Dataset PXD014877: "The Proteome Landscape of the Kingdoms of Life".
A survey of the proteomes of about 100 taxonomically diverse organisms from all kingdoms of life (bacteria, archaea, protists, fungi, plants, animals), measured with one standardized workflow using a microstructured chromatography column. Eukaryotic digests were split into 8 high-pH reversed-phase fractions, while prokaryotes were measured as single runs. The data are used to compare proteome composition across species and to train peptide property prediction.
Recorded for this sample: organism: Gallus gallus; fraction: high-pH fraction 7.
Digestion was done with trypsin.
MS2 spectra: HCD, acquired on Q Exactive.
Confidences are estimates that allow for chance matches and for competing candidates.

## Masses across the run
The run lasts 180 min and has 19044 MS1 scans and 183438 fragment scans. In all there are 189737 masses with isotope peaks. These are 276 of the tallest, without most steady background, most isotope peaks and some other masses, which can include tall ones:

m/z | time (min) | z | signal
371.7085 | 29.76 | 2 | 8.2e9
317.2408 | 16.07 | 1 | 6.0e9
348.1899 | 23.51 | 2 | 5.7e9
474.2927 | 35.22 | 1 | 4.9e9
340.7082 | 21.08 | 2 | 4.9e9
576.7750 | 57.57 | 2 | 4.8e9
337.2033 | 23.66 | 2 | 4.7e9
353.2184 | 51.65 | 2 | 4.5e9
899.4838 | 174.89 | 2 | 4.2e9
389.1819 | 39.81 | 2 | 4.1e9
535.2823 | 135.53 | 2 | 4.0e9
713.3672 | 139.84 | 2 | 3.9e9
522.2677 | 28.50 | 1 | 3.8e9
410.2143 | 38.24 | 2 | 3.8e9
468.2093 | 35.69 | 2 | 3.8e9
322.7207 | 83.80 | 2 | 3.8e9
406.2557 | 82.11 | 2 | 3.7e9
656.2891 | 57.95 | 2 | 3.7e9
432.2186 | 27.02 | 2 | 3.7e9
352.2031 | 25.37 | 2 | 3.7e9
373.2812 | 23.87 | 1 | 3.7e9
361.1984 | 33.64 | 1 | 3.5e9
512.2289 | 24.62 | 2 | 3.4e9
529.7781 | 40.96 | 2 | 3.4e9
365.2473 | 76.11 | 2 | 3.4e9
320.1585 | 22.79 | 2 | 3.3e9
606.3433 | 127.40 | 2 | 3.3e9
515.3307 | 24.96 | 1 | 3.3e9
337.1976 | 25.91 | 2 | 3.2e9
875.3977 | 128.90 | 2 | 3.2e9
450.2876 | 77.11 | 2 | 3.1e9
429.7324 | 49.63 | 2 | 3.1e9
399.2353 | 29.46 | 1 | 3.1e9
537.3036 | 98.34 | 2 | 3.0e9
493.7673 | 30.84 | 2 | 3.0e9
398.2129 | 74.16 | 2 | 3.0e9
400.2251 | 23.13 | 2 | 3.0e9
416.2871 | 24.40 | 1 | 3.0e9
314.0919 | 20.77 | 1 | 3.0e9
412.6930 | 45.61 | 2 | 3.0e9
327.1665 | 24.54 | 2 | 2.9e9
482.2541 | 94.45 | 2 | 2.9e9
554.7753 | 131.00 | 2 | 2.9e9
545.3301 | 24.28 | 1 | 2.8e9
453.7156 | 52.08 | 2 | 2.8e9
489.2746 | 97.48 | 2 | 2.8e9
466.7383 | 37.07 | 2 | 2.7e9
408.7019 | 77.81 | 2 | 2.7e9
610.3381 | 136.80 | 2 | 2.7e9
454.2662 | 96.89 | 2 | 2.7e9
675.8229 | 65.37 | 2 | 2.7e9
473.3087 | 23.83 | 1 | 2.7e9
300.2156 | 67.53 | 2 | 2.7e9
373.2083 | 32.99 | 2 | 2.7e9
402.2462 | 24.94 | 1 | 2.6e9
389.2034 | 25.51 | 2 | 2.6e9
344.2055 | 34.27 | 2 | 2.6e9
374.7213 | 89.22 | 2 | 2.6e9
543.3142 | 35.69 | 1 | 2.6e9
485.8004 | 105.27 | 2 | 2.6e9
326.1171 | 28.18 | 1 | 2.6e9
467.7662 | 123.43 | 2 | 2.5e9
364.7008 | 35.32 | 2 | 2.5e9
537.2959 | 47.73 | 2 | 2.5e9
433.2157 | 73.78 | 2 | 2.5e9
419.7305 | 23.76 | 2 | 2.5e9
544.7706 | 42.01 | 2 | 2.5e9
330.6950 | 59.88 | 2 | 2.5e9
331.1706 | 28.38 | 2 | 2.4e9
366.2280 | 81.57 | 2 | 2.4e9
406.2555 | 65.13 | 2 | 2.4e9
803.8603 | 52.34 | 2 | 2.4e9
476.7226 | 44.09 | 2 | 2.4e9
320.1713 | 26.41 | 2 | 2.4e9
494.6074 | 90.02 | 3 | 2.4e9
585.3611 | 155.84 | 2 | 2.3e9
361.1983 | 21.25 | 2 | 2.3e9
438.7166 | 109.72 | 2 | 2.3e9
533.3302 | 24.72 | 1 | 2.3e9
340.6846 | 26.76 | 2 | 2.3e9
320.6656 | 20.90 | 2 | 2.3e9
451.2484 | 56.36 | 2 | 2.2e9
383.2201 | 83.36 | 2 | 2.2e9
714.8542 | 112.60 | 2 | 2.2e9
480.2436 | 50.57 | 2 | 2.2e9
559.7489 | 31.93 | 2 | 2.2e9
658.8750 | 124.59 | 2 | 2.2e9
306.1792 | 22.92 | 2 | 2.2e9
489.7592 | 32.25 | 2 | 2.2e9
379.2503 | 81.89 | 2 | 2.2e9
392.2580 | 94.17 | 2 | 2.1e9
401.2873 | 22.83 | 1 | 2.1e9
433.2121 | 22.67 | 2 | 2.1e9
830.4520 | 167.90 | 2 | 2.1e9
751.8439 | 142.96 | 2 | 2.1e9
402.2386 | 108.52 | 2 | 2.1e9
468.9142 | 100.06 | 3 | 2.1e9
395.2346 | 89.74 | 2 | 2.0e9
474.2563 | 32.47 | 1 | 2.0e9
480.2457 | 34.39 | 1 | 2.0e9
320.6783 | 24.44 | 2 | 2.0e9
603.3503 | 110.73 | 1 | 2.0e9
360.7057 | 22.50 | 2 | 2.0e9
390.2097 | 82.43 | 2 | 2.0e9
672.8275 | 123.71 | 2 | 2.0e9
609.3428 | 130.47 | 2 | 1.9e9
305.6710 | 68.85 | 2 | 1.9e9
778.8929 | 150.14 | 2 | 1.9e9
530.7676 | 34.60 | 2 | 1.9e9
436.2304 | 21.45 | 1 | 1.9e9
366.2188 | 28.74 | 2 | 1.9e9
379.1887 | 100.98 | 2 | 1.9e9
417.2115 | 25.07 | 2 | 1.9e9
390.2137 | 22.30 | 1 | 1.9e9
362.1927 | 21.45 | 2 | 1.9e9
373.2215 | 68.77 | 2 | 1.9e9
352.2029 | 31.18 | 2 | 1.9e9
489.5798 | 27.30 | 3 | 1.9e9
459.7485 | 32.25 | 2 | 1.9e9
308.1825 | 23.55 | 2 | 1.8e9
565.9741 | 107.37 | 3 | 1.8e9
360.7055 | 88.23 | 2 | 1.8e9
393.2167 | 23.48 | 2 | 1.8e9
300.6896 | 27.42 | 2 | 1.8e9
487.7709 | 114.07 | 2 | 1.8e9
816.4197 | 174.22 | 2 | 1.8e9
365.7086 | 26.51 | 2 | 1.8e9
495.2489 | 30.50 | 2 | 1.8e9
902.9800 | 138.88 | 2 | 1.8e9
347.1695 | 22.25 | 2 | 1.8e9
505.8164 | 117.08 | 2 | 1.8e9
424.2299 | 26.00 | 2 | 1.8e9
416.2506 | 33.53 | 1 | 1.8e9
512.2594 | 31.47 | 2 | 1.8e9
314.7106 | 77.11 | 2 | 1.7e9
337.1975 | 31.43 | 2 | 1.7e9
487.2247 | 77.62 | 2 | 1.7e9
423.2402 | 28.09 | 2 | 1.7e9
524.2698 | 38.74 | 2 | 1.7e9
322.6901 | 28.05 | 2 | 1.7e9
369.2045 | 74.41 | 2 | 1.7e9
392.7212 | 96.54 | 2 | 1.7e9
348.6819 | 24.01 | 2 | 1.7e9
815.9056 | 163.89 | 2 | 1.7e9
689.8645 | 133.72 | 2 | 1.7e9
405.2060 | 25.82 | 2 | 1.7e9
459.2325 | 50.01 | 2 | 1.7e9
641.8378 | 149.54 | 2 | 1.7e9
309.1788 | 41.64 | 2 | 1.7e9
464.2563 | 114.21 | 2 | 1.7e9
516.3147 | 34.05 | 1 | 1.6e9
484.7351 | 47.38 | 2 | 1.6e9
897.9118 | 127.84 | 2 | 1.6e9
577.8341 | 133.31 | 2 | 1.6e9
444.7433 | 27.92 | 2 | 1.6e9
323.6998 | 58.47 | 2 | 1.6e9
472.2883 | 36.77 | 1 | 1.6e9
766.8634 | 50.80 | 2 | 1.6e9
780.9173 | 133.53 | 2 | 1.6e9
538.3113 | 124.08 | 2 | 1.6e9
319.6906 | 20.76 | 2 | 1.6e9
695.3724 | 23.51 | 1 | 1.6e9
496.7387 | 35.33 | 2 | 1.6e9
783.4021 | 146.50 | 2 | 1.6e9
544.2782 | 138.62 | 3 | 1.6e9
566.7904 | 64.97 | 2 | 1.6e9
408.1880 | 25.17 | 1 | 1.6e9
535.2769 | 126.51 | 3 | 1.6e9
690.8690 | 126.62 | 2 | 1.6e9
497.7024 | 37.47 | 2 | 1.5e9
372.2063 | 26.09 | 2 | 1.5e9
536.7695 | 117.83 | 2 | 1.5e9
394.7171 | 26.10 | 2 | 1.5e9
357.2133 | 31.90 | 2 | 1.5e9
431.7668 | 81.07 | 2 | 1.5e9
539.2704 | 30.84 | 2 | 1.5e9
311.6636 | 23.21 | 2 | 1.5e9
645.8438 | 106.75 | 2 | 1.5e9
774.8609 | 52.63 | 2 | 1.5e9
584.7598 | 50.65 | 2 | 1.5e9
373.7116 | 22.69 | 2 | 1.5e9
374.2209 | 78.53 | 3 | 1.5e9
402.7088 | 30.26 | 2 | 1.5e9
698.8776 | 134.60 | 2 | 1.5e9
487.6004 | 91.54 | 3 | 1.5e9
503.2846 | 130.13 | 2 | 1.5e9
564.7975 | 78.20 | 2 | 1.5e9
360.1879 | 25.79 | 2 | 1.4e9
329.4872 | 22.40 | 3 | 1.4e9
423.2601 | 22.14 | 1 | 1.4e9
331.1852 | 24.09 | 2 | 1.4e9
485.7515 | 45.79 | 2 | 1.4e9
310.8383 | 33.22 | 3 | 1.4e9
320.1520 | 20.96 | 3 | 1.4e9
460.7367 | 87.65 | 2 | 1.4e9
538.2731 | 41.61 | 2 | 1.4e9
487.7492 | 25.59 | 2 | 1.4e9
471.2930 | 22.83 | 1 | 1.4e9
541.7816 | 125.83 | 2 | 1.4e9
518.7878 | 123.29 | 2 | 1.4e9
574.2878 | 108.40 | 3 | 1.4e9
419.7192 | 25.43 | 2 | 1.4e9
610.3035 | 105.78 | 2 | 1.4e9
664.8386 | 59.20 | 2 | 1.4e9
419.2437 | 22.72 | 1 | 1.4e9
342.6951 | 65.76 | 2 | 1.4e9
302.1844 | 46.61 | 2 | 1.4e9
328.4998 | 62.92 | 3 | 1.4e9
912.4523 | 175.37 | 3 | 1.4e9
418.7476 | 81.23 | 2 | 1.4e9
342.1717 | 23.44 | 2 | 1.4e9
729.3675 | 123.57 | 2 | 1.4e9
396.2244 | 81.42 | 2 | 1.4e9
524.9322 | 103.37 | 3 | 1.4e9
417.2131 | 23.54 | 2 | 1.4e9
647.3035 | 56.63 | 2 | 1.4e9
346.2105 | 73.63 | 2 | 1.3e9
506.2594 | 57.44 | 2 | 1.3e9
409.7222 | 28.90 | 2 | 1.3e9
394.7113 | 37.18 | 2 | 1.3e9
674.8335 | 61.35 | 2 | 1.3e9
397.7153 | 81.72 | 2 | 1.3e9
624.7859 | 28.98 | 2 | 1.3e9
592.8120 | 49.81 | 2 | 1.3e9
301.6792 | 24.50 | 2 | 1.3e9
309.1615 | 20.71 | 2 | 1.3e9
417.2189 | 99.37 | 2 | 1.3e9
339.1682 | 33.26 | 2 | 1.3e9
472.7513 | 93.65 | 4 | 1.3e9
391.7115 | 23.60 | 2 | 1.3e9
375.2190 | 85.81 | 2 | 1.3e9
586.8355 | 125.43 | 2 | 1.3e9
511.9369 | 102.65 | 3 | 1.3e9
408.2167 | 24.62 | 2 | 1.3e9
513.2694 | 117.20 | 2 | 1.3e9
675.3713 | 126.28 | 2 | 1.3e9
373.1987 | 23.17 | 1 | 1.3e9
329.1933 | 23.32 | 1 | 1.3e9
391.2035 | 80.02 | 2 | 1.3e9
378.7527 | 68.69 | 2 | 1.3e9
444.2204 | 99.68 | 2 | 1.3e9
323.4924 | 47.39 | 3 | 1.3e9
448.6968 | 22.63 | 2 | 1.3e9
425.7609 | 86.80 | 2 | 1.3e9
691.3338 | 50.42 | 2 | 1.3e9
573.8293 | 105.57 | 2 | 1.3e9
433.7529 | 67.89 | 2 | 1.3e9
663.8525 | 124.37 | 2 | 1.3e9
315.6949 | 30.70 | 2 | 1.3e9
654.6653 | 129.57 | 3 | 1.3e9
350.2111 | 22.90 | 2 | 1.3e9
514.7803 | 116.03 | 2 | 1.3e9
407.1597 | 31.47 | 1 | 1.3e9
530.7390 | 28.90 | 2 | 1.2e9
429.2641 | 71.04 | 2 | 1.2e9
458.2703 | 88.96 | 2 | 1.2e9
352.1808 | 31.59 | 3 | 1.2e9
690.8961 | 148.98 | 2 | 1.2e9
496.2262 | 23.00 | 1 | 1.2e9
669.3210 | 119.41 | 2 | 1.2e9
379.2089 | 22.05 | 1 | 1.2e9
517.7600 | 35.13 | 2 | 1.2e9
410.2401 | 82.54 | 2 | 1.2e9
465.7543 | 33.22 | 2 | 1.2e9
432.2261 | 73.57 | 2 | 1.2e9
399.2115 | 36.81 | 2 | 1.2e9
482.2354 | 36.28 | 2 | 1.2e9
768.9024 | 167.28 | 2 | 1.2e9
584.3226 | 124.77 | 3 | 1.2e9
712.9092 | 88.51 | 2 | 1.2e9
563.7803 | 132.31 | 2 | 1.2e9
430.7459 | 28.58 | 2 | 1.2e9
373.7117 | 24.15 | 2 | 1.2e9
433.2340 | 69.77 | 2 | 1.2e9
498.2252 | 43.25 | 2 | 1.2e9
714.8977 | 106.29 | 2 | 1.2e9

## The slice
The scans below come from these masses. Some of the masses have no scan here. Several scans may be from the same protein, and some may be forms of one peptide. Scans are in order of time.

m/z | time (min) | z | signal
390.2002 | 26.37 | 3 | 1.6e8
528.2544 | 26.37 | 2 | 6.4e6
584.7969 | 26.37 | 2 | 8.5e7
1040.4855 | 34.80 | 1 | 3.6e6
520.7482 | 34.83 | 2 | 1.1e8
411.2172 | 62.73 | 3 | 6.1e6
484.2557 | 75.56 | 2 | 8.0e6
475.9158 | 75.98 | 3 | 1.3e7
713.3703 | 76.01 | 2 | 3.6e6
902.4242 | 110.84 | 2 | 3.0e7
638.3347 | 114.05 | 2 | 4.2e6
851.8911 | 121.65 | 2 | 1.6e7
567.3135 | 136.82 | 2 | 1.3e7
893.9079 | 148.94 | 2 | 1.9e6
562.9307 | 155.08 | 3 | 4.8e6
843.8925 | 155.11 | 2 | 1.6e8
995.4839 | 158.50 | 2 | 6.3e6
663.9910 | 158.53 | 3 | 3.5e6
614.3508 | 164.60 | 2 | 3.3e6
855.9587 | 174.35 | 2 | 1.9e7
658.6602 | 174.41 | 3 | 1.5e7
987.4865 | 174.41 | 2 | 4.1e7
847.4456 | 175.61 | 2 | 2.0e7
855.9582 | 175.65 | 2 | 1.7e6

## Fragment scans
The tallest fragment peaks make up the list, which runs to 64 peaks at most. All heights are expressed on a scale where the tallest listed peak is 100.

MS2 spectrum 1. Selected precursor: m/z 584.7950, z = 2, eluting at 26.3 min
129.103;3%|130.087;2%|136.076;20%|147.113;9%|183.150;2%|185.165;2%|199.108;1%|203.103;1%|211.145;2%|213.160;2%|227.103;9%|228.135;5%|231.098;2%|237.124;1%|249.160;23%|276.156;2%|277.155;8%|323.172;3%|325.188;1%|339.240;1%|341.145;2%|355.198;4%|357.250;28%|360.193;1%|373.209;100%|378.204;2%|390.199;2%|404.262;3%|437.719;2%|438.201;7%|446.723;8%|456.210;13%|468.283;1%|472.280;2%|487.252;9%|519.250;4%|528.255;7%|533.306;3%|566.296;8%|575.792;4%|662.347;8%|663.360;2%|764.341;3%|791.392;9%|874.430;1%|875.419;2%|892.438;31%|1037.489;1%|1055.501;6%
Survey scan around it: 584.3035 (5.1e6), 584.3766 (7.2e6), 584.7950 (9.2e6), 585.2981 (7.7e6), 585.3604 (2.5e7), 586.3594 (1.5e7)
Leading candidate: LYTEEETRK
Posterior probability: 99%
Labelled peaks: {"y1": 147.113, "y3": 404.262, "y4": 533.306, "y5": 662.347, "y6": 791.392, "y7": 892.438, "y7++": 446.723, "y8": 1055.501, "y8++": 528.255, "b2": 277.155, "b3": 378.204, "y1-H2O": 129.103, "y1-NH3": 130.087, "y7-H2O": 874.430, "y7-NH3": 875.419, "y7-H2O++": 437.719, "y8-H2O": 1037.489, "y8-H2O++": 519.250, "b3-H2O": 360.193, "a2": 249.160, "p-H2O++": 575.792, "int TE-CO": 203.103, "int TE": 231.098, "imm. Y": 136.076}

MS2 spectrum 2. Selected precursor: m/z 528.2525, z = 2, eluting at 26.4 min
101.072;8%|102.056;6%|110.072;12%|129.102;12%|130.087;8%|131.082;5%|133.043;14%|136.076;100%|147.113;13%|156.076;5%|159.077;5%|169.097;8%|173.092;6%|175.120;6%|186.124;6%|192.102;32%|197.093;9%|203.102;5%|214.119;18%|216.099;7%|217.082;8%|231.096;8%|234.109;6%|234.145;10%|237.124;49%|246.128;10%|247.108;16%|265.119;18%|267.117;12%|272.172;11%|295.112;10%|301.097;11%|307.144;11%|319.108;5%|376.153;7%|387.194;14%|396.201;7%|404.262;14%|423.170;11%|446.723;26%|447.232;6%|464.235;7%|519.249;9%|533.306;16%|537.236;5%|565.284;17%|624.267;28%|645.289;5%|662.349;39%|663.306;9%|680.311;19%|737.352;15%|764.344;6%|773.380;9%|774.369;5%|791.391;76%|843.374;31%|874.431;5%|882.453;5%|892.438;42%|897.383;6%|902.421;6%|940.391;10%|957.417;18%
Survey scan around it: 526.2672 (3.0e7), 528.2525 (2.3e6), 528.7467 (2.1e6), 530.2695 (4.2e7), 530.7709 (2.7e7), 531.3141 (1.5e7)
Relative to scan 1, the neutral mass is about 113.08 Da lighter. The two peak together, so the shorter may have broken off the longer in the ion source. Recurring here: scan 1's y1, y3, y4, y5, y6, y7 and y7++. Moved by the same mass: scan 1's b3 to 265.119 (b2 here).
Leading candidate: YTEEETRK
Posterior probability: 99%
Labelled peaks: {"y1": 147.113, "y3": 404.262, "y4": 533.306, "y5": 662.349, "y6": 791.391, "y6++": 396.201, "y7": 892.438, "y7++": 446.723, "b2": 265.119, "y1-H2O": 129.102, "y1-NH3": 130.087, "y6-H2O": 773.380, "y6-NH3": 774.369, "y6-H2O++": 387.194, "y7-H2O": 874.431, "b2-H2O": 247.108, "b3-H2O": 376.153, "a2": 237.124, "p-H2O++": 519.249, "int TE-CO": 203.102, "int TE": 231.096, "imm. E": 102.056, "imm. Y": 136.076}

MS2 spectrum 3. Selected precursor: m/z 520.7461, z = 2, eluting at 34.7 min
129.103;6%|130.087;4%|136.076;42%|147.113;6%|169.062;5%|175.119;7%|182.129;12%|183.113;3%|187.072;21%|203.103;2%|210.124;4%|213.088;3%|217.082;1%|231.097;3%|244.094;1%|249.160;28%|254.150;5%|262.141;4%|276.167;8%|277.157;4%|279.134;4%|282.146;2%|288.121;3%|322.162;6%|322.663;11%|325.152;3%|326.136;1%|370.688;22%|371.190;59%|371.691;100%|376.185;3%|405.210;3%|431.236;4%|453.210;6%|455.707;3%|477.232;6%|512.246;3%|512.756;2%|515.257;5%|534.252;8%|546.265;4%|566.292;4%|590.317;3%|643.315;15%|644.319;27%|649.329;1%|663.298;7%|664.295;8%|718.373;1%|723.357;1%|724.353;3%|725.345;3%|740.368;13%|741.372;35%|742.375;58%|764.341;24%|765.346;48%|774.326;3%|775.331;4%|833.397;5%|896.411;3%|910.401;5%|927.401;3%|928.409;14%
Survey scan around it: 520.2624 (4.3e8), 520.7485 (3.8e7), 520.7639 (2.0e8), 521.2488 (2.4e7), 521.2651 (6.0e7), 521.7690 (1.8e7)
Relative to scan 1, this peptide measures about 128.10 Da lighter. The peaks in common include that scan's b2. Shifted by that mass: that scan's y3 to 276.167 (y2 here), y4 to 405.210 (y3 here), y5 to 534.252 (y4 here), y6 to 663.298 (y5 here), y7 to 764.341 (y6 here).
Leading candidate: LYTEEETR
Posterior probability: 99%
Labelled peaks: {"y1": 175.119, "y2": 276.167, "y3": 405.210, "y4": 534.252, "y5": 663.298, "y6": 764.341, "y7": 927.401, "b2": 277.157, "a2": 249.160, "imm. Y": 136.076}

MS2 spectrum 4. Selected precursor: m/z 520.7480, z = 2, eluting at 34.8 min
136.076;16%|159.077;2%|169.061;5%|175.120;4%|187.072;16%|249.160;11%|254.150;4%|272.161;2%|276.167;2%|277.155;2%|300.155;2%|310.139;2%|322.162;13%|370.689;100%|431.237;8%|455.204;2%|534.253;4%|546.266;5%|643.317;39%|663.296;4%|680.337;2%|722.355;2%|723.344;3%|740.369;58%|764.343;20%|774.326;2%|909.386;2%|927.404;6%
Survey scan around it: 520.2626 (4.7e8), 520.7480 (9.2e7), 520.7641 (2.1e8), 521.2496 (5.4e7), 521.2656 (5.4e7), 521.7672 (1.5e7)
The same precursor as scan 3 and at about the same time. Recurring here: scan 3's b2, y1, y2, y4, y5, y6 and y7.
Leading candidate: LYTEEETR
Posterior probability: 99%
Labelled peaks: {"y1": 175.120, "y2": 276.167, "y4": 534.253, "y5": 663.296, "y6": 764.343, "y7": 927.404, "b2": 277.155, "y7-H2O++": 455.204, "a2": 249.160, "imm. Y": 136.076}

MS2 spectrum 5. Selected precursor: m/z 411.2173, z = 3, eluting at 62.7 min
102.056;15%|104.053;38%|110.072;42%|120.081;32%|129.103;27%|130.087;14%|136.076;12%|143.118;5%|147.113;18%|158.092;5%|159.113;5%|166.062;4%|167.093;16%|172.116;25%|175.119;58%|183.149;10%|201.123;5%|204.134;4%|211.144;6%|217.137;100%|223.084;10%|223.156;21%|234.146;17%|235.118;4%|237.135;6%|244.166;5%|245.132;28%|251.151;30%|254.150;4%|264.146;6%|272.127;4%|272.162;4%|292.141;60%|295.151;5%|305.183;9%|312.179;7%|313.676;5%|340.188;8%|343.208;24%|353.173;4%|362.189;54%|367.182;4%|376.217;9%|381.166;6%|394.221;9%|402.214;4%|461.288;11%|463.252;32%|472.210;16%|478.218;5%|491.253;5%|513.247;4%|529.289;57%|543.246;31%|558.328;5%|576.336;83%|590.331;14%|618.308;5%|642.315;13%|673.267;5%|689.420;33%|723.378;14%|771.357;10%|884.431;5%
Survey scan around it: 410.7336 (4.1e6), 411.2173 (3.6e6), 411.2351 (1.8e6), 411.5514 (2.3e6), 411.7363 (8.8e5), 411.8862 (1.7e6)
Leading candidate: HLPLEVAC(cam)HR
Posterior probability: 99%
Labelled peaks: {"y1": 175.119, "y2": 312.179, "y3": 472.210, "y4": 543.246, "y4++": 272.127, "y5": 642.315, "y6": 771.357, "y8++": 491.253, "b2": 251.151, "b4": 461.288, "b5": 590.331, "y1-NH3": 158.092, "y2-NH3": 295.151, "a2": 223.156, "int PLE": 340.188, "imm. E": 102.056, "imm. H": 110.072}

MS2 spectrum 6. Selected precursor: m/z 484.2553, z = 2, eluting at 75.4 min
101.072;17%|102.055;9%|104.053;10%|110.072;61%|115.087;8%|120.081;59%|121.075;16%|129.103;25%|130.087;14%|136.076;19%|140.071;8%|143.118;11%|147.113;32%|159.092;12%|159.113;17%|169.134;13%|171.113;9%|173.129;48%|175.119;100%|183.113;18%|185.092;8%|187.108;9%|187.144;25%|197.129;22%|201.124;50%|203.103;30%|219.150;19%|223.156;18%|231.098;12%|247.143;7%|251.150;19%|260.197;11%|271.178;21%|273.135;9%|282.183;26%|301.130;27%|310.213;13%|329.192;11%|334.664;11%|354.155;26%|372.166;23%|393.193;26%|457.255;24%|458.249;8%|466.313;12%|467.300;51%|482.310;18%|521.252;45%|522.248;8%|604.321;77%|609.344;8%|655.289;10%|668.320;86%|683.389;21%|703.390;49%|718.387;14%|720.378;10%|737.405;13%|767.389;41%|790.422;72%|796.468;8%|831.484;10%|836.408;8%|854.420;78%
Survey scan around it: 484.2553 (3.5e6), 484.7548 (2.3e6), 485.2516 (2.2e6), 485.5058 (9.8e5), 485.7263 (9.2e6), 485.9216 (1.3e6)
Leading candidate: ISVFQAM(ox)R
Posterior probability: 99%
Labelled peaks: {"y1": 175.119, "y3": 393.193, "y4": 521.252, "y5": 668.320, "y5++": 334.664, "y6": 767.389, "y7": 854.420, "b2": 201.124, "y3-CH4SO": 329.192, "y4-CH4SO": 457.255, "y5-CH4SO": 604.321, "y6-CH4SO": 703.390, "y7-CH4SO": 790.422, "y7-H2O": 836.408, "b2-H2O": 183.113, "b3-H2O": 282.183, "a2": 173.129, "imm. Q": 101.072, "imm. M": 104.053, "imm. F": 120.081}

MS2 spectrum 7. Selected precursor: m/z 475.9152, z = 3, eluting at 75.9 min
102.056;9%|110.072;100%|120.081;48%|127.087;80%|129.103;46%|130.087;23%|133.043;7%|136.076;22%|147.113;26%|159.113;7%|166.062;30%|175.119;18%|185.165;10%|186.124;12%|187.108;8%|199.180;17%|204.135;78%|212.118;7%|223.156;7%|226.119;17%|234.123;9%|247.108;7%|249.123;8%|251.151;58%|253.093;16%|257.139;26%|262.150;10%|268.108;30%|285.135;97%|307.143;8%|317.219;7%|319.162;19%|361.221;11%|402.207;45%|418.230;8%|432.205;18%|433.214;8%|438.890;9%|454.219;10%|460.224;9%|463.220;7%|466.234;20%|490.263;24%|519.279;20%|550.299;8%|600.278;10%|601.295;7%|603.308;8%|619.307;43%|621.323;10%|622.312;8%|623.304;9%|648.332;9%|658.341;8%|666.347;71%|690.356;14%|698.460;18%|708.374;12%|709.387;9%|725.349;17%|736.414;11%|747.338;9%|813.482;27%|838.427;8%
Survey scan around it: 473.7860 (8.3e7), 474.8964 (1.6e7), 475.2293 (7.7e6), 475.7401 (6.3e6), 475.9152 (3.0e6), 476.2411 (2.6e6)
Leading candidate: LHEGLASVEEVSR
Posterior probability: 99%
Labelled peaks: {"y1": 175.119, "y2": 262.150, "y3": 361.221, "y4": 490.263, "y5": 619.307, "b2": 251.151, "b5": 550.299, "b7": 708.374, "y5-H2O": 601.295, "b7-H2O": 690.356, "a2": 223.156, "imm. E": 102.056, "imm. H": 110.072}

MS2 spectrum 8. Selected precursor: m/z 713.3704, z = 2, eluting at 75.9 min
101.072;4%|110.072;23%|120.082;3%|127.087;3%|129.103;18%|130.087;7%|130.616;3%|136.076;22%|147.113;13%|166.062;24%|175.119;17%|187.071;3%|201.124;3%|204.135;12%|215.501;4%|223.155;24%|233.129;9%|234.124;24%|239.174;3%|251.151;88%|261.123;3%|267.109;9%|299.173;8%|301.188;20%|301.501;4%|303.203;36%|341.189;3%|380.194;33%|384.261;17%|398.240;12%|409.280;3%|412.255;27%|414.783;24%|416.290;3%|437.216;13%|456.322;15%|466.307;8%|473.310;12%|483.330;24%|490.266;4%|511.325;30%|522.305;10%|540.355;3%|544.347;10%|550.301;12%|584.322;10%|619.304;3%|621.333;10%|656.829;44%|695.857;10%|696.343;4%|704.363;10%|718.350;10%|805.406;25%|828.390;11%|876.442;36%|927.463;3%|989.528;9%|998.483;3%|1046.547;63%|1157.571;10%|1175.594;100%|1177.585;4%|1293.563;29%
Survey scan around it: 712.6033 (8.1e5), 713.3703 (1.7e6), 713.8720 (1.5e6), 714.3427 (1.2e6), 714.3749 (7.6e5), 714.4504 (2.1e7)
Same neutral mass as scan 7, at another charge and at about the same time. The peaks in common include scan 7's b2, b5, y1, y4 and y5.
Leading candidate: LHEGLASVEEVSR
Posterior probability: 99%
Labelled peaks: {"y1": 175.119, "y4": 490.266, "y5": 619.304, "y7": 805.406, "y8": 876.442, "y9": 989.528, "y10": 1046.547, "y11": 1175.594, "y12++": 656.829, "b2": 251.151, "b3": 380.194, "b4": 437.216, "b5": 550.301, "b6": 621.333, "y11-H2O": 1157.571, "a2": 223.155, "a5": 522.305, "p-H2O++": 704.363, "int EG": 187.071, "int HE": 267.109, "imm. H": 110.072}

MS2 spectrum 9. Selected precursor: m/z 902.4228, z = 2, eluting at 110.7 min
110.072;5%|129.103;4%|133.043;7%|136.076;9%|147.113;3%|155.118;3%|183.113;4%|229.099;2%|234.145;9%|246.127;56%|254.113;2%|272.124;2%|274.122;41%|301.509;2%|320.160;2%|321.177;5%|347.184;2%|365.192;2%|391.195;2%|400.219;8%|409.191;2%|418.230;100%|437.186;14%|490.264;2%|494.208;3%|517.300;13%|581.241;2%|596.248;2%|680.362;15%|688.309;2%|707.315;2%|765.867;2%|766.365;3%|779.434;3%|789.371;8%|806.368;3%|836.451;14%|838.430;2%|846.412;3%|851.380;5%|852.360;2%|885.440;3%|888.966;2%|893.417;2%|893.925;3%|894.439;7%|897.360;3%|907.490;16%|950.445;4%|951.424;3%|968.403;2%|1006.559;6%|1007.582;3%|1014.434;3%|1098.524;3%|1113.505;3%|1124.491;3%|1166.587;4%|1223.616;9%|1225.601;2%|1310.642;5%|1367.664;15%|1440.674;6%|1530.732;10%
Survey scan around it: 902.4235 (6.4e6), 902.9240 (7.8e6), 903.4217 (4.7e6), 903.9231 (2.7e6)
Leading candidate: C(cam)LYGSGC(cam)VAGVYVPSSK
Posterior probability: 99%
Labelled peaks: {"y1": 147.113, "y2": 234.145, "y3": 321.177, "y4": 418.230, "y5": 517.300, "y6": 680.362, "y7": 779.434, "y8": 836.451, "y9": 907.490, "y10": 1006.559, "y11": 1166.587, "y12": 1223.616, "y13": 1310.642, "y14": 1367.664, "y15": 1530.732, "y15++": 765.867, "b2": 274.122, "b3": 437.186, "b4": 494.208, "b5": 581.241, "b8": 897.360, "b9": 968.403, "b11": 1124.491, "y1-H2O": 129.103, "y4-H2O": 400.219, "a1": 133.043, "a2": 246.127, "a3": 409.191, "p-H2O++": 893.417, "int PSS-H2O": 254.113, "int PSS": 272.124, "int GVY": 320.160, "int AGVY": 391.195, "imm. Y": 136.076, "y15++ isotope": 766.365, "p-H2O++ isotope": 893.925}

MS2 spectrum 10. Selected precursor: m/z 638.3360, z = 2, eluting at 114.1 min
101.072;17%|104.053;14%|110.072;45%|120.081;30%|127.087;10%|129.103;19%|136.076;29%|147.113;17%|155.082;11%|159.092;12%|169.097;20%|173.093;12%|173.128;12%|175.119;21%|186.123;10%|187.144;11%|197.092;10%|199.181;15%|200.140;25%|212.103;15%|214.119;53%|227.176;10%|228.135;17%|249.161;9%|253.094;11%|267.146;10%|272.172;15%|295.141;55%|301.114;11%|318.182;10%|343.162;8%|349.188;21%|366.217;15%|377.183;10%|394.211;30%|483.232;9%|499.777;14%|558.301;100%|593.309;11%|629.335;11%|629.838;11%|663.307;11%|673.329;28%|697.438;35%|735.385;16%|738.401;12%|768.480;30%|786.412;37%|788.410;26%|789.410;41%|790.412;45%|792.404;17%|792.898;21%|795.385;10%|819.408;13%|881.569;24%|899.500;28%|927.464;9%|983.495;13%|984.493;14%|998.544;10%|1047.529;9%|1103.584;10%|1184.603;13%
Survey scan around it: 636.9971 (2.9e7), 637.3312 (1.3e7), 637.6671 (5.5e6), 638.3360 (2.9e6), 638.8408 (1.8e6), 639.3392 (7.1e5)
Leading candidate: ATGFLLDPATNR
Posterior probability: 99%
Labelled peaks: {"y1": 175.119, "y5": 558.301, "y6": 673.329, "y7": 786.412, "y8": 899.500, "y10": 1103.584, "b2": 173.093, "b4": 377.183, "b2-H2O": 155.082, "b3-H2O": 212.103, "a4": 349.188, "p-H2O++": 629.335, "int GFL": 318.182, "imm. F": 120.081, "p-H2O++ isotope": 629.838}

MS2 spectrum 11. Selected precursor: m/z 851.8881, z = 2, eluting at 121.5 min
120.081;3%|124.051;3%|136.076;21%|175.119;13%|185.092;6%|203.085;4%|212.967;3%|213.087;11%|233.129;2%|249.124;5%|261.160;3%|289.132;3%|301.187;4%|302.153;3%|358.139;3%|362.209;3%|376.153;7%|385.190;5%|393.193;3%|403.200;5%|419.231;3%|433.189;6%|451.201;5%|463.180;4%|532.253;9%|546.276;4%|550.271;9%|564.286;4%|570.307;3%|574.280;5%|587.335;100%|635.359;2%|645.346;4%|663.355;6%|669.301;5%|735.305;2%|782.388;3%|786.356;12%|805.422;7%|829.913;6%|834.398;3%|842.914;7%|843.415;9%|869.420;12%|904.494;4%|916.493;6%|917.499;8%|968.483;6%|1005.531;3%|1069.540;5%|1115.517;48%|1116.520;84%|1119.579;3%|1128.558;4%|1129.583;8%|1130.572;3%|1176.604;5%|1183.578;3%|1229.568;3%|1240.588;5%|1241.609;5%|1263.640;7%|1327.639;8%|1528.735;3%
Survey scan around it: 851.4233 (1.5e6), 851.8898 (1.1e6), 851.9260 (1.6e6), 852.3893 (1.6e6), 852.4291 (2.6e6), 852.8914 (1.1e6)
Leading candidate: DPYSGNTVSLFEAM(ox)R
Posterior probability: 99%
Labelled peaks: {"y1": 175.119, "y3": 393.193, "y5": 669.301, "y6": 782.388, "y7": 869.420, "y8": 968.483, "y9": 1069.540, "y10": 1183.578, "y11": 1240.588, "y12": 1327.639, "b2": 213.087, "b3": 376.153, "b4": 463.180, "b7": 735.305, "y7-CH4SO": 805.422, "y8-CH4SO": 904.494, "y9-CH4SO": 1005.531, "y10-CH4SO": 1119.579, "y11-CH4SO": 1176.604, "y12-CH4SO": 1263.640, "b3-H2O": 358.139, "a2": 185.092, "imm. F": 120.081, "imm. Y": 136.076}

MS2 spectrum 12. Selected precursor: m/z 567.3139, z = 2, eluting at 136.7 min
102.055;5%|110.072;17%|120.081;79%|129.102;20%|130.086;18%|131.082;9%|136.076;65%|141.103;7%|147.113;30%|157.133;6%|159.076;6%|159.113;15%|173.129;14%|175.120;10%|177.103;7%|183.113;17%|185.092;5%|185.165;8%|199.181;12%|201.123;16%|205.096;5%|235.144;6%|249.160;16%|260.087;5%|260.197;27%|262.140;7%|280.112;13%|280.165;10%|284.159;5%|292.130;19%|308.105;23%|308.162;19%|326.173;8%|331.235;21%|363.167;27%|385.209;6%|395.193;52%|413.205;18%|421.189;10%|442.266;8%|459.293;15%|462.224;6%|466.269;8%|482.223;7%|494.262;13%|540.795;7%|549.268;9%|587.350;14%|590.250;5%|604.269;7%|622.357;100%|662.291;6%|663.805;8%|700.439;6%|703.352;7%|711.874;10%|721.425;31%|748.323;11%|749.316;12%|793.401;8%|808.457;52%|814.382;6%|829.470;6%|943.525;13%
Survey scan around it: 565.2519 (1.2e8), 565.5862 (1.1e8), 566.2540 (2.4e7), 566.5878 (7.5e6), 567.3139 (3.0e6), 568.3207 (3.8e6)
Leading candidate: (pyro)-QTLSVYQALK
Posterior probability: 99%
Labelled peaks: {"y1": 147.113, "y2": 260.197, "y3": 331.235, "y4": 459.293, "y5": 622.357, "y6": 721.425, "y7": 808.457, "b3": 326.173, "b4": 413.205, "y1-H2O": 129.102, "y1-NH3": 130.086, "y4-NH3": 442.266, "b3-H2O": 308.162, "b4-H2O": 395.193, "b5-H2O": 494.262, "a2": 185.092, "a4": 385.209, "int LS-CO": 173.129, "int LS-H2O": 183.113, "int LS": 201.123, "int YQ": 292.130, "int YQA": 363.167, "imm. Y": 136.076}

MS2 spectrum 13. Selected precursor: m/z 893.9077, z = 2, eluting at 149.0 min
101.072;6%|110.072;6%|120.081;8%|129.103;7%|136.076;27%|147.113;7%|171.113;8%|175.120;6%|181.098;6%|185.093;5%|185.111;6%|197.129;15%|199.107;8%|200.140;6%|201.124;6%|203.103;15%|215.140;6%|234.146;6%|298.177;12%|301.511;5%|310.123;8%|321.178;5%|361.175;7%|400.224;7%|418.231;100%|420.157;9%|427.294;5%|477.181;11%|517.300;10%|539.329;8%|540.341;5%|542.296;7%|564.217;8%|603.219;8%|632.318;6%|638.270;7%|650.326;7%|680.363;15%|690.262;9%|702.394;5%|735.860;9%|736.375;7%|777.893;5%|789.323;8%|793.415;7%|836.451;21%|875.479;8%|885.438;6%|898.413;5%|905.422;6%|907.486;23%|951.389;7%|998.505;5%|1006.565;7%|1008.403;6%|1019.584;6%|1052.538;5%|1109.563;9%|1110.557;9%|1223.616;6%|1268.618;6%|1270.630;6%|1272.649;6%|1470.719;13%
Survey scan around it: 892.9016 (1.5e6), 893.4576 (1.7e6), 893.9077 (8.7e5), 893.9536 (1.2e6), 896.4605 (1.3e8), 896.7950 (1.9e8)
Relative to scan 9, the neutral mass is about 17.03 Da lighter. Recurring here: that scan's y3, y4, y5, y6, y8, y9, y10 and y12. Shifted by that mass: that scan's b3 to 420.157, b4 to 477.181, b5 to 564.217.
Leading candidate: C(pyrocam)LYGSGC(cam)VAGVYVPSSK
Posterior probability: 70%
Labelled peaks: {"y1": 147.113, "y2": 234.146, "y3": 321.178, "y4": 418.231, "y5": 517.300, "y6": 680.363, "y8": 836.451, "y9": 907.486, "y10": 1006.565, "y12": 1223.616, "b3": 420.157, "b4": 477.181, "b5": 564.217, "b10": 1008.403, "y1-H2O": 129.103, "y4-H2O": 400.224, "b6-H2O": 603.219, "int VA": 171.113, "int PS": 185.093, "int VP": 197.129, "imm. Y": 136.076}

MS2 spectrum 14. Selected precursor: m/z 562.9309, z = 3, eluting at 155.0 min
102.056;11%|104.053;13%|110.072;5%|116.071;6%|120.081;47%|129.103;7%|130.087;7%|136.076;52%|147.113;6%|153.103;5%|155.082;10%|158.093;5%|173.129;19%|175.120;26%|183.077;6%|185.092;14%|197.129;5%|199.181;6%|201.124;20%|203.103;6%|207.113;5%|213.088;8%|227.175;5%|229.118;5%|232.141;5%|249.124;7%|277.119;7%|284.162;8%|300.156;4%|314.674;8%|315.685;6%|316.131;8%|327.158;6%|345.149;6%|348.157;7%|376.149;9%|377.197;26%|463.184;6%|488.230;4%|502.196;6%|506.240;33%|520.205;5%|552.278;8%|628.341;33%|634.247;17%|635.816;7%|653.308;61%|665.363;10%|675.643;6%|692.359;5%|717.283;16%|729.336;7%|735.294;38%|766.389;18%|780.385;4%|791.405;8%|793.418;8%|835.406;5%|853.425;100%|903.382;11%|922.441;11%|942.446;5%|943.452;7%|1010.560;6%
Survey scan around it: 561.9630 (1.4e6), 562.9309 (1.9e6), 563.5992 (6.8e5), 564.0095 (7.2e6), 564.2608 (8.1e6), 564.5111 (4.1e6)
Against scan 11, the neutral mass is about 15.99 Da lighter. The peaks in common include that scan's b2, b3, b4, b7 and y1. Shifted by that mass: that scan's y3 to 377.197, y5 to 653.308, y6 to 766.389, y7 to 853.425.
Leading candidate: DPYSGNTVSLFEAMR
Posterior probability: 99%
Labelled peaks: {"y1": 175.120, "y3": 377.197, "y4": 506.240, "y5": 653.308, "y5++": 327.158, "y6": 766.389, "y7": 853.425, "b2": 213.088, "b3": 376.149, "b4": 463.184, "b5": 520.205, "b6": 634.247, "b7": 735.294, "y1-NH3": 158.093, "y4-H2O": 488.230, "y13-NH3++": 729.336, "b5-H2O": 502.196, "b7-H2O": 717.283, "b9-H2O": 903.382, "a2": 185.092, "a3": 348.157, "int TV-CO": 173.129, "int TV": 201.124, "int FE-CO": 249.124, "int FE": 277.119, "imm. E": 102.056, "imm. M": 104.053, "imm. F": 120.081, "imm. Y": 136.076}

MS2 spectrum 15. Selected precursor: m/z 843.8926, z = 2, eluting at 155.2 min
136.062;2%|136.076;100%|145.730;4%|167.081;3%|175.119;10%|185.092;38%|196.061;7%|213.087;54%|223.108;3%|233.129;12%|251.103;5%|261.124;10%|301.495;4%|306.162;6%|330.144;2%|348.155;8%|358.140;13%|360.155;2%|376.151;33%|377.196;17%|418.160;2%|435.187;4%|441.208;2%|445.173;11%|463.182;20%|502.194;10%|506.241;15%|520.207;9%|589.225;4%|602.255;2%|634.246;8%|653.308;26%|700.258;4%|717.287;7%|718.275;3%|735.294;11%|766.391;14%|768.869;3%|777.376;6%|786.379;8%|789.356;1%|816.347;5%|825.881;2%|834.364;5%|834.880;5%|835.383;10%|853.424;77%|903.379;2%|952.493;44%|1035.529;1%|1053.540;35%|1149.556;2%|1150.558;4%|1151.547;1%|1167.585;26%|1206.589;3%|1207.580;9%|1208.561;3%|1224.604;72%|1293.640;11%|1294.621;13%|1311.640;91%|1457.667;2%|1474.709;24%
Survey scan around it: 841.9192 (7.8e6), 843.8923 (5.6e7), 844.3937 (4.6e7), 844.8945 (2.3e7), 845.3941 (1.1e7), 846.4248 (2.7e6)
The same neutral mass as scan 14, in a different charge state and at about the same time. The peaks in common include that scan's b6, b7, y1, y3, y4, y5, y6 and y7.
Leading candidate: DPYSGNTVSLFEAMR
Posterior probability: 99%
Labelled peaks: {"y1": 175.119, "y2": 306.162, "y3": 377.196, "y4": 506.241, "y5": 653.308, "y6": 766.391, "y7": 853.424, "y8": 952.493, "y9": 1053.540, "y10": 1167.585, "y11": 1224.604, "y12": 1311.640, "y13": 1474.709, "y14++": 786.379, "b2": 213.087, "b3": 376.151, "b4": 463.182, "b5": 520.207, "b6": 634.246, "b7": 735.294, "b8": 834.364, "y9-H2O": 1035.529, "y10-NH3": 1150.558, "y11-H2O": 1206.589, "y11-NH3": 1207.580, "y12-NH3": 1294.621, "y13-NH3": 1457.667, "y14-H2O++": 777.376, "b3-H2O": 358.140, "b4-H2O": 445.173, "b5-H2O": 502.194, "b7-H2O": 717.287, "b7-NH3": 718.275, "b8-H2O": 816.347, "b9-H2O": 903.379, "a2": 185.092, "a3": 348.155, "a4": 435.187, "p-NH3++": 835.383, "int YS-CO": 223.108, "int PY-CO": 233.129, "int YS": 251.103, "int PY": 261.124, "int SGNT": 360.155, "imm. Y": 136.076}

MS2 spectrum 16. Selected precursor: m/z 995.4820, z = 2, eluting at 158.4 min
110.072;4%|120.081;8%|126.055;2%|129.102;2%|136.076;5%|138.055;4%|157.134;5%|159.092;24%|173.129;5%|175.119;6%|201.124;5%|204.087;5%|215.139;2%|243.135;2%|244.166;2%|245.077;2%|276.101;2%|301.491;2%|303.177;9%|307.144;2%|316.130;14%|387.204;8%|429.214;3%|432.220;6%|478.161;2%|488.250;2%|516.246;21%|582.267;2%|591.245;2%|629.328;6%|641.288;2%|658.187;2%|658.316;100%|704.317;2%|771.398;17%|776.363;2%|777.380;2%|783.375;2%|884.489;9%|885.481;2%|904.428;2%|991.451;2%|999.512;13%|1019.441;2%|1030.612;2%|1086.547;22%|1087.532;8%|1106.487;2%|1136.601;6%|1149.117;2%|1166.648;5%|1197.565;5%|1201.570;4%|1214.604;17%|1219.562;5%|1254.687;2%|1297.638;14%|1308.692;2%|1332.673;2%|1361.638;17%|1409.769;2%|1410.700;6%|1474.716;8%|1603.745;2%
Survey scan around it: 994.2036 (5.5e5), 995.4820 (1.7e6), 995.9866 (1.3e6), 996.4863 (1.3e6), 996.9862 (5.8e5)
Leading candidate: SLWEIM(ox)QSDLLPEEQR
Posterior probability: 99%
Labelled peaks: {"y1": 175.119, "y2": 303.177, "y3": 432.220, "y5": 658.316, "y6": 771.398, "y7": 884.489, "y8": 999.512, "y9": 1086.547, "y10": 1214.604, "y11": 1361.638, "y12": 1474.716, "y13": 1603.745, "b2": 201.124, "b3": 387.204, "b4": 516.246, "b5": 629.328, "b6": 776.363, "b7": 904.428, "b8": 991.451, "b9": 1106.487, "b10": 1219.562, "b11": 1332.673, "y5-NH3": 641.288, "y10-NH3": 1197.565, "y11-CH4SO": 1297.638, "b10-H2O": 1201.570, "a2": 173.129, "a4": 488.250, "int EI-CO": 215.139, "int EI": 243.135, "int M(ox)Q": 276.101, "int WE": 316.130, "int LWE": 429.214, "int M(ox)QSD": 478.161, "imm. W": 159.092}

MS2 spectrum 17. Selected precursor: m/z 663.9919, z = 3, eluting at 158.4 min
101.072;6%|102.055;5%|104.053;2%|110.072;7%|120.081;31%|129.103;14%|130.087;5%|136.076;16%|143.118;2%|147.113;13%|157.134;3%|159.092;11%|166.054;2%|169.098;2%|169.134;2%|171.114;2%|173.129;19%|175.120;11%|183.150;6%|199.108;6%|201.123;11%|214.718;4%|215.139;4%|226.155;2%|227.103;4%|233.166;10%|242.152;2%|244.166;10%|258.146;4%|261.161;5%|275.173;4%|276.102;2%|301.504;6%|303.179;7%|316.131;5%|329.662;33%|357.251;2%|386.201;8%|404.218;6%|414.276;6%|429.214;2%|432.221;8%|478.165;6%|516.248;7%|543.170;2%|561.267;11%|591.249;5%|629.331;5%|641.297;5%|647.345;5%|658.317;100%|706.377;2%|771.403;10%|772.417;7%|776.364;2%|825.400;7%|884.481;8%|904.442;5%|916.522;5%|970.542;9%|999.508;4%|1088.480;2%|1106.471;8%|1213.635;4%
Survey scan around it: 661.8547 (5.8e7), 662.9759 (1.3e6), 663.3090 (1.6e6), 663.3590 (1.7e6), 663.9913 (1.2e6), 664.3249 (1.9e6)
The same neutral mass as scan 16, in a different charge state and at about the same time. The peaks in common include that scan's b9, y1, y2, y3, y5, y6, y7 and y8.
Leading candidate: SLWEIM(ox)QSDLLPEEQR
Posterior probability: 99%
Labelled peaks: {"y1": 175.120, "y2": 303.179, "y3": 432.221, "y4": 561.267, "y5": 658.317, "y5++": 329.662, "y6": 771.403, "y6++": 386.201, "y7": 884.481, "y8": 999.508, "b2": 201.123, "b4": 516.248, "b5": 629.331, "b6": 776.364, "b9": 1106.471, "y5-NH3": 641.297, "b9-H2O": 1088.480, "a2": 173.129, "int PE-CO": 199.108, "int PE": 227.103, "int M(ox)Q": 276.102, "int WE": 316.131, "int LWE": 429.214, "imm. Q": 101.072, "imm. E": 102.055, "imm. M": 104.053, "imm. W": 159.092}

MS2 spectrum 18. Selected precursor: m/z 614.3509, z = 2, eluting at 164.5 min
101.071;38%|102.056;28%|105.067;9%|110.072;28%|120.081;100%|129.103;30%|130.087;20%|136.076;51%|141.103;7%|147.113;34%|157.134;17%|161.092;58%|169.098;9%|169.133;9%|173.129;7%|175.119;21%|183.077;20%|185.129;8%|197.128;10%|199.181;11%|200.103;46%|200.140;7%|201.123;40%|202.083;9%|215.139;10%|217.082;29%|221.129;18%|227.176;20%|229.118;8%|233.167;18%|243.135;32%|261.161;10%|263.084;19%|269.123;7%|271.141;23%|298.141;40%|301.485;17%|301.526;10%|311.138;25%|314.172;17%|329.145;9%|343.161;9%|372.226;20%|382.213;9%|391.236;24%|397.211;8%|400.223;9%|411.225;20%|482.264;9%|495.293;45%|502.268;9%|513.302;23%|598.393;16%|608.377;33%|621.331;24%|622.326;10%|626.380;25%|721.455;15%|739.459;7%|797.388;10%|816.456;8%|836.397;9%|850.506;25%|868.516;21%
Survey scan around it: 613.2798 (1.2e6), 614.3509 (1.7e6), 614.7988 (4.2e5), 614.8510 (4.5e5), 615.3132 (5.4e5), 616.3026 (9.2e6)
Leading candidate: AGTGLLLLEAQAA
Posterior probability: 99%
Labelled peaks: {"y2": 161.092, "b5": 400.223, "b6": 513.302, "b7": 626.380, "b8": 739.459, "b9": 868.516, "y3-H2O": 271.141, "y4-NH3": 343.161, "b4-H2O": 269.123, "b5-H2O": 382.213, "b6-H2O": 495.293, "b7-H2O": 608.377, "b8-H2O": 721.455, "b9-H2O": 850.506, "a2": 101.071, "a5": 372.226, "a7": 598.393, "int LEA": 314.172, "int EAQ": 329.145, "imm. E": 102.056}

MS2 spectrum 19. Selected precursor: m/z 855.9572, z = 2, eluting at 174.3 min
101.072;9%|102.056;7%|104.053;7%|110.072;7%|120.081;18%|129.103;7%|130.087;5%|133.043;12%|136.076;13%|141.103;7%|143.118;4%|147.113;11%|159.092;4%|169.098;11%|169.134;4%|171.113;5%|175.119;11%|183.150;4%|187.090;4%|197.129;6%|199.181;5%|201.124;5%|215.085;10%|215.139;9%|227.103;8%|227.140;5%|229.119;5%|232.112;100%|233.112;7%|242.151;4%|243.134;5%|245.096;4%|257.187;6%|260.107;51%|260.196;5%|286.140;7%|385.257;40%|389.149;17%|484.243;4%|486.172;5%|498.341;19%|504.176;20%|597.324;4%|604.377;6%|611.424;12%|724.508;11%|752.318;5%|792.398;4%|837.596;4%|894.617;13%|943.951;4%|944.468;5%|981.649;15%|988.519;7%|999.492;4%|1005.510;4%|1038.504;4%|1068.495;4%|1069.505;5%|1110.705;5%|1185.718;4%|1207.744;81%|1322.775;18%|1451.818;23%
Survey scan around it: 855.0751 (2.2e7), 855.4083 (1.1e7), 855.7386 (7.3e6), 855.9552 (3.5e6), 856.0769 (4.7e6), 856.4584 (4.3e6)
Leading candidate: C(cam)VEDPESGLLLLPLR
Posterior probability: 99%
Labelled peaks: {"y1": 175.119, "y3": 385.257, "y4": 498.341, "y5": 611.424, "y6": 724.508, "y7": 837.596, "y8": 894.617, "y9": 981.649, "y11": 1207.744, "y11++": 604.377, "y12": 1322.775, "y13": 1451.818, "b2": 260.107, "b3": 389.149, "b4": 504.176, "b4-H2O": 486.172, "a1": 133.043, "a2": 232.112, "int GL-CO": 143.118, "int GL": 171.113, "int VE-CO": 201.124, "int PE": 227.103, "int VE": 229.119, "int PESGL": 484.243, "int PESGLL": 597.324, "imm. E": 102.056}

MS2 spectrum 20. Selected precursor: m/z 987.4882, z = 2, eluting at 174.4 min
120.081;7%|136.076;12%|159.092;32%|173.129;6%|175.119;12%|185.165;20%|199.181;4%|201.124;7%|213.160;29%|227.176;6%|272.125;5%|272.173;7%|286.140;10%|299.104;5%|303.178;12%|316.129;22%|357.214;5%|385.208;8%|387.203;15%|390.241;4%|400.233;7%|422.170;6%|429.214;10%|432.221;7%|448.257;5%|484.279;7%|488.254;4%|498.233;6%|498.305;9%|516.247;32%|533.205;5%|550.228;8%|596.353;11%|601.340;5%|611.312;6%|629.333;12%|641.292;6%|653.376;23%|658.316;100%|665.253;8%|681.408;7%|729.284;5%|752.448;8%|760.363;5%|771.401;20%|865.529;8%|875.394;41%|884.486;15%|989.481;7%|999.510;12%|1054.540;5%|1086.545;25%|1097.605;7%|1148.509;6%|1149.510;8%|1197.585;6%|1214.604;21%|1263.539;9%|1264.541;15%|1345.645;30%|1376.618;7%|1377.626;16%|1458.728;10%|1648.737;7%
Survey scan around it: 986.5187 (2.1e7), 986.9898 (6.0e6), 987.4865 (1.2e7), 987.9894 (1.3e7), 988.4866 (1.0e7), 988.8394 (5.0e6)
Relative to scan 16, this peptide measures about 15.99 Da lighter. Recurring here: that scan's y2, y3, y5, y6, y7, y8, y9 and y10. Shifted by that mass: scan 16's y11 to 1345.645, y12 to 1458.728.
Leading candidate: SLWEIMQSDLLPEEQR
Posterior probability: 99%
Labelled peaks: {"y1": 175.119, "y2": 303.178, "y3": 432.221, "y5": 658.316, "y6": 771.401, "y7": 884.486, "y8": 999.510, "y9": 1086.545, "y10": 1214.604, "y11": 1345.645, "y12": 1458.728, "b2": 201.124, "b3": 387.203, "b4": 516.247, "b5": 629.333, "y5-NH3": 641.292, "y10-NH3": 1197.585, "b4-H2O": 498.233, "a2": 173.129, "a4": 488.254, "int LL-CO": 199.181, "int LL": 227.176, "int WE": 316.129, "int LWE": 429.214, "imm. W": 159.092}

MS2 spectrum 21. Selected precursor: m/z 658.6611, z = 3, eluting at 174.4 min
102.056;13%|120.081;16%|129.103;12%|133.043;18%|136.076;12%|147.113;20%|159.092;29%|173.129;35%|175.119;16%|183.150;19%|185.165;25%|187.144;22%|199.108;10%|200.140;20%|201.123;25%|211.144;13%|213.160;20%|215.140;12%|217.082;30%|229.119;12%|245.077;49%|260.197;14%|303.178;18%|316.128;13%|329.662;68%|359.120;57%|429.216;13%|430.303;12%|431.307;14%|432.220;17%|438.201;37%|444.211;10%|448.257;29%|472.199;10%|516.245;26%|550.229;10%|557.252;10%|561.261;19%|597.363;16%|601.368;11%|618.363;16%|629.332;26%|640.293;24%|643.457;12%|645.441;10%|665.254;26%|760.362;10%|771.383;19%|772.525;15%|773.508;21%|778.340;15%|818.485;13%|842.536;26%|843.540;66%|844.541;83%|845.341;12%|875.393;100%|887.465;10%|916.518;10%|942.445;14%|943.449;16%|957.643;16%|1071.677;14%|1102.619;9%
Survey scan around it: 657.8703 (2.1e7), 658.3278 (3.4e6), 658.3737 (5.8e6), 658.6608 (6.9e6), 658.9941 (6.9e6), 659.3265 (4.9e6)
The same neutral mass as scan 20, at another charge and at about the same time. Recurring here: that scan's b2, b4, b5, y1, y2 and y3.
Leading candidate: SLWEIMQSDLLPEEQR
Posterior probability: 99%
Labelled peaks: {"y1": 175.119, "y2": 303.178, "y3": 432.220, "y4": 561.261, "y5++": 329.662, "b2": 201.123, "b4": 516.245, "b5": 629.332, "b6": 760.362, "a2": 173.129, "int LWE": 429.216, "int QSDL": 444.211, "imm. E": 102.056, "imm. W": 159.092}

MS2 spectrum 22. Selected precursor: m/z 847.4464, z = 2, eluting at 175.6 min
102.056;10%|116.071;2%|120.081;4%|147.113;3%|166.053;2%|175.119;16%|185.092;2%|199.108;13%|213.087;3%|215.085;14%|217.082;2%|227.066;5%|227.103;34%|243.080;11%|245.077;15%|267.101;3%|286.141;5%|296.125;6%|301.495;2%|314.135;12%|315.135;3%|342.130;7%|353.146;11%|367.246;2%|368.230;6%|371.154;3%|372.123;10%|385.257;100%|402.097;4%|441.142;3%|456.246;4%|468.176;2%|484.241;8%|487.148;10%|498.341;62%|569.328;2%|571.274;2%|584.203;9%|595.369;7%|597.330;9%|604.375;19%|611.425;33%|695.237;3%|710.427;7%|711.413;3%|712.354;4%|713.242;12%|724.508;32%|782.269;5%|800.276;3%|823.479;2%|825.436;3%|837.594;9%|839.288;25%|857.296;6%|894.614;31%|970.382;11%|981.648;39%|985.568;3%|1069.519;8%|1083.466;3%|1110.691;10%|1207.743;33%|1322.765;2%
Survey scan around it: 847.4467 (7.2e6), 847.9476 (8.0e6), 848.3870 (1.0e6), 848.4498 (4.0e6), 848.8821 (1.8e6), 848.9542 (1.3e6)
Relative to scan 19, the neutral mass is about 17.02 Da lighter. Recurring here: that scan's y5, y6, y7, y8, y9, y11, y11++ and y12. Moved by the same mass: scan 19's b2 to 243.080, b3 to 372.123, b4 to 487.148.
Leading candidate: C(pyrocam)VEDPESGLLLLPLR
Posterior probability: 75%
Labelled peaks: {"y1": 175.119, "y3": 385.257, "y4": 498.341, "y5": 611.425, "y6": 724.508, "y7": 837.594, "y8": 894.614, "y9": 981.648, "y10": 1110.691, "y11": 1207.743, "y11++": 604.375, "y12": 1322.765, "b2": 243.080, "b3": 372.123, "b4": 487.148, "b5": 584.203, "b6": 713.242, "b7": 800.276, "b8": 857.296, "b9": 970.382, "b10": 1083.466, "y3-H2O": 367.246, "y3-NH3": 368.230, "y11-H2O++": 595.369, "b6-H2O": 695.237, "b7-H2O": 782.269, "b8-H2O": 839.288, "a2": 215.085, "int DP-CO": 185.092, "int PE-CO": 199.108, "int DP": 213.087, "int ES": 217.082, "int ED-H2O": 227.066, "int PE": 227.103, "int ED": 245.077, "int PES-H2O": 296.125, "int PES": 314.135, "int EDP": 342.130, "int PESG": 371.154, "int PESGL": 484.241, "int PESGLL": 597.330, "imm. E": 102.056}

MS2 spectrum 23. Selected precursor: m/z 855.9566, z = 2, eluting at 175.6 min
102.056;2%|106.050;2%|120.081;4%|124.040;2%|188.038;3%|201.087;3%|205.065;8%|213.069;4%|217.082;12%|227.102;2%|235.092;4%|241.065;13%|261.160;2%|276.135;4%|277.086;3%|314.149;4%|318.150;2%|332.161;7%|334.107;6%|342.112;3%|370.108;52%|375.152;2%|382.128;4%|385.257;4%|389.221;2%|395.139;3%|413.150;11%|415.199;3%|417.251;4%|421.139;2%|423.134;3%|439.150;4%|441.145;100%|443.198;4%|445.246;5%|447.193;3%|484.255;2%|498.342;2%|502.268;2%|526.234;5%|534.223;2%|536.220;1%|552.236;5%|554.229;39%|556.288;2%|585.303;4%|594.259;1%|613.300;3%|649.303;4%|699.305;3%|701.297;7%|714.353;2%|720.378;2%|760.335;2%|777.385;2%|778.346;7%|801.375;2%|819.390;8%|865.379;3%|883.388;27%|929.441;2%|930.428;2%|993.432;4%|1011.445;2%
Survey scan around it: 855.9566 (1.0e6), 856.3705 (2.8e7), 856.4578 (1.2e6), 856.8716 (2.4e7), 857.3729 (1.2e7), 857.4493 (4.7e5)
Leading candidate: C(cam)VEDPESGLLLLPLR
Posterior probability: 60%
Labelled peaks: {"y3": 385.257, "y4": 498.342, "imm. E": 102.056}

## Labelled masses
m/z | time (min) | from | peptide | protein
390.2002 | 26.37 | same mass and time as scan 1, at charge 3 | LYTEEETRK | Desmoplakin spectrin-like domain-containing protein (A0A8V0Y0I0)
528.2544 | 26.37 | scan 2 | YTEEETRK | Desmoplakin spectrin-like domain-containing protein (A0A8V0Y0I0)
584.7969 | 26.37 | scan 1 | LYTEEETRK | Desmoplakin spectrin-like domain-containing protein (A0A8V0Y0I0)
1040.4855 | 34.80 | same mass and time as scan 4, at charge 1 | LYTEEETR | Desmoplakin spectrin-like domain-containing protein (A0A8V0Y0I0)
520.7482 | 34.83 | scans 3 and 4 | LYTEEETR | Desmoplakin spectrin-like domain-containing protein (A0A8V0Y0I0)
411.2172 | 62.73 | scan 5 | HLPLEVAC(cam)HR | Desmoplakin spectrin-like domain-containing protein (A0A8V0Y0I0)
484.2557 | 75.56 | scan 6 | ISVFQAM(ox)R | Desmoplakin spectrin-like domain-containing protein (A0A8V0Y0I0)
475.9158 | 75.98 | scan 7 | LHEGLASVEEVSR | Desmoplakin spectrin-like domain-containing protein (A0A8V0Y0I0)
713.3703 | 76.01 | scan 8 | LHEGLASVEEVSR | Desmoplakin spectrin-like domain-containing protein (A0A8V0Y0I0)
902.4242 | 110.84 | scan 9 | C(cam)LYGSGC(cam)VAGVYVPSSK | Desmoplakin spectrin-like domain-containing protein (A0A8V0Y0I0)
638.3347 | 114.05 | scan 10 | ATGFLLDPATNR | Desmoplakin spectrin-like domain-containing protein (A0A8V0Y0I0)
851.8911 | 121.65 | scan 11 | DPYSGNTVSLFEAM(ox)R | Desmoplakin spectrin-like domain-containing protein (A0A8V0Y0I0)
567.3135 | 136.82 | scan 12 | (pyro)-QTLSVYQALK | Desmoplakin spectrin-like domain-containing protein (A0A8V0Y0I0)
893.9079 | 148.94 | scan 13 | C(pyrocam)LYGSGC(cam)VAGVYVPSSK (uncertain) | Desmoplakin spectrin-like domain-containing protein (A0A8V0Y0I0), if the peptide is right
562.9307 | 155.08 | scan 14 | DPYSGNTVSLFEAMR | Desmoplakin spectrin-like domain-containing protein (A0A8V0Y0I0)
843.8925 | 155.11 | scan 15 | DPYSGNTVSLFEAMR | Desmoplakin spectrin-like domain-containing protein (A0A8V0Y0I0)
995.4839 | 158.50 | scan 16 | SLWEIM(ox)QSDLLPEEQR | Desmoplakin spectrin-like domain-containing protein (A0A8V0Y0I0)
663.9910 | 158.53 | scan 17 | SLWEIM(ox)QSDLLPEEQR | Desmoplakin spectrin-like domain-containing protein (A0A8V0Y0I0)
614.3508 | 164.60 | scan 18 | AGTGLLLLEAQAA | Desmoplakin spectrin-like domain-containing protein (A0A8V0Y0I0)
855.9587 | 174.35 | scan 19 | C(cam)VEDPESGLLLLPLR | Desmoplakin spectrin-like domain-containing protein (A0A8V0Y0I0)
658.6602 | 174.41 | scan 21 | SLWEIMQSDLLPEEQR | Desmoplakin spectrin-like domain-containing protein (A0A8V0Y0I0)
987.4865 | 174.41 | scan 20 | SLWEIMQSDLLPEEQR | Desmoplakin spectrin-like domain-containing protein (A0A8V0Y0I0)
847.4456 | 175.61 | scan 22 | C(pyrocam)VEDPESGLLLLPLR (uncertain) | Desmoplakin spectrin-like domain-containing protein (A0A8V0Y0I0), if the peptide is right
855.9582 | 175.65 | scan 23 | C(cam)VEDPESGLLLLPLR (uncertain) | Desmoplakin spectrin-like domain-containing protein (A0A8V0Y0I0), if the peptide is right

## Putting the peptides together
- Scans 1, 2, 3, 4, 5, 6, 7, 8, 9, 10, 11, 12, 14, 15, 16, 17, 18, 19, 20 and 21: 13 peptides of Desmoplakin spectrin-like domain-containing protein (LOC107050955, A0A8V0Y0I0). These scans cover residues 1435-1458, 1491-1505, 1583-1597, 1610-1618, 1638-1653, 1737-1763, 1832-1839, 1869-1878 and 1963-1975 of its 2615 residues. Scans 13, 22 and 23 may belong here too.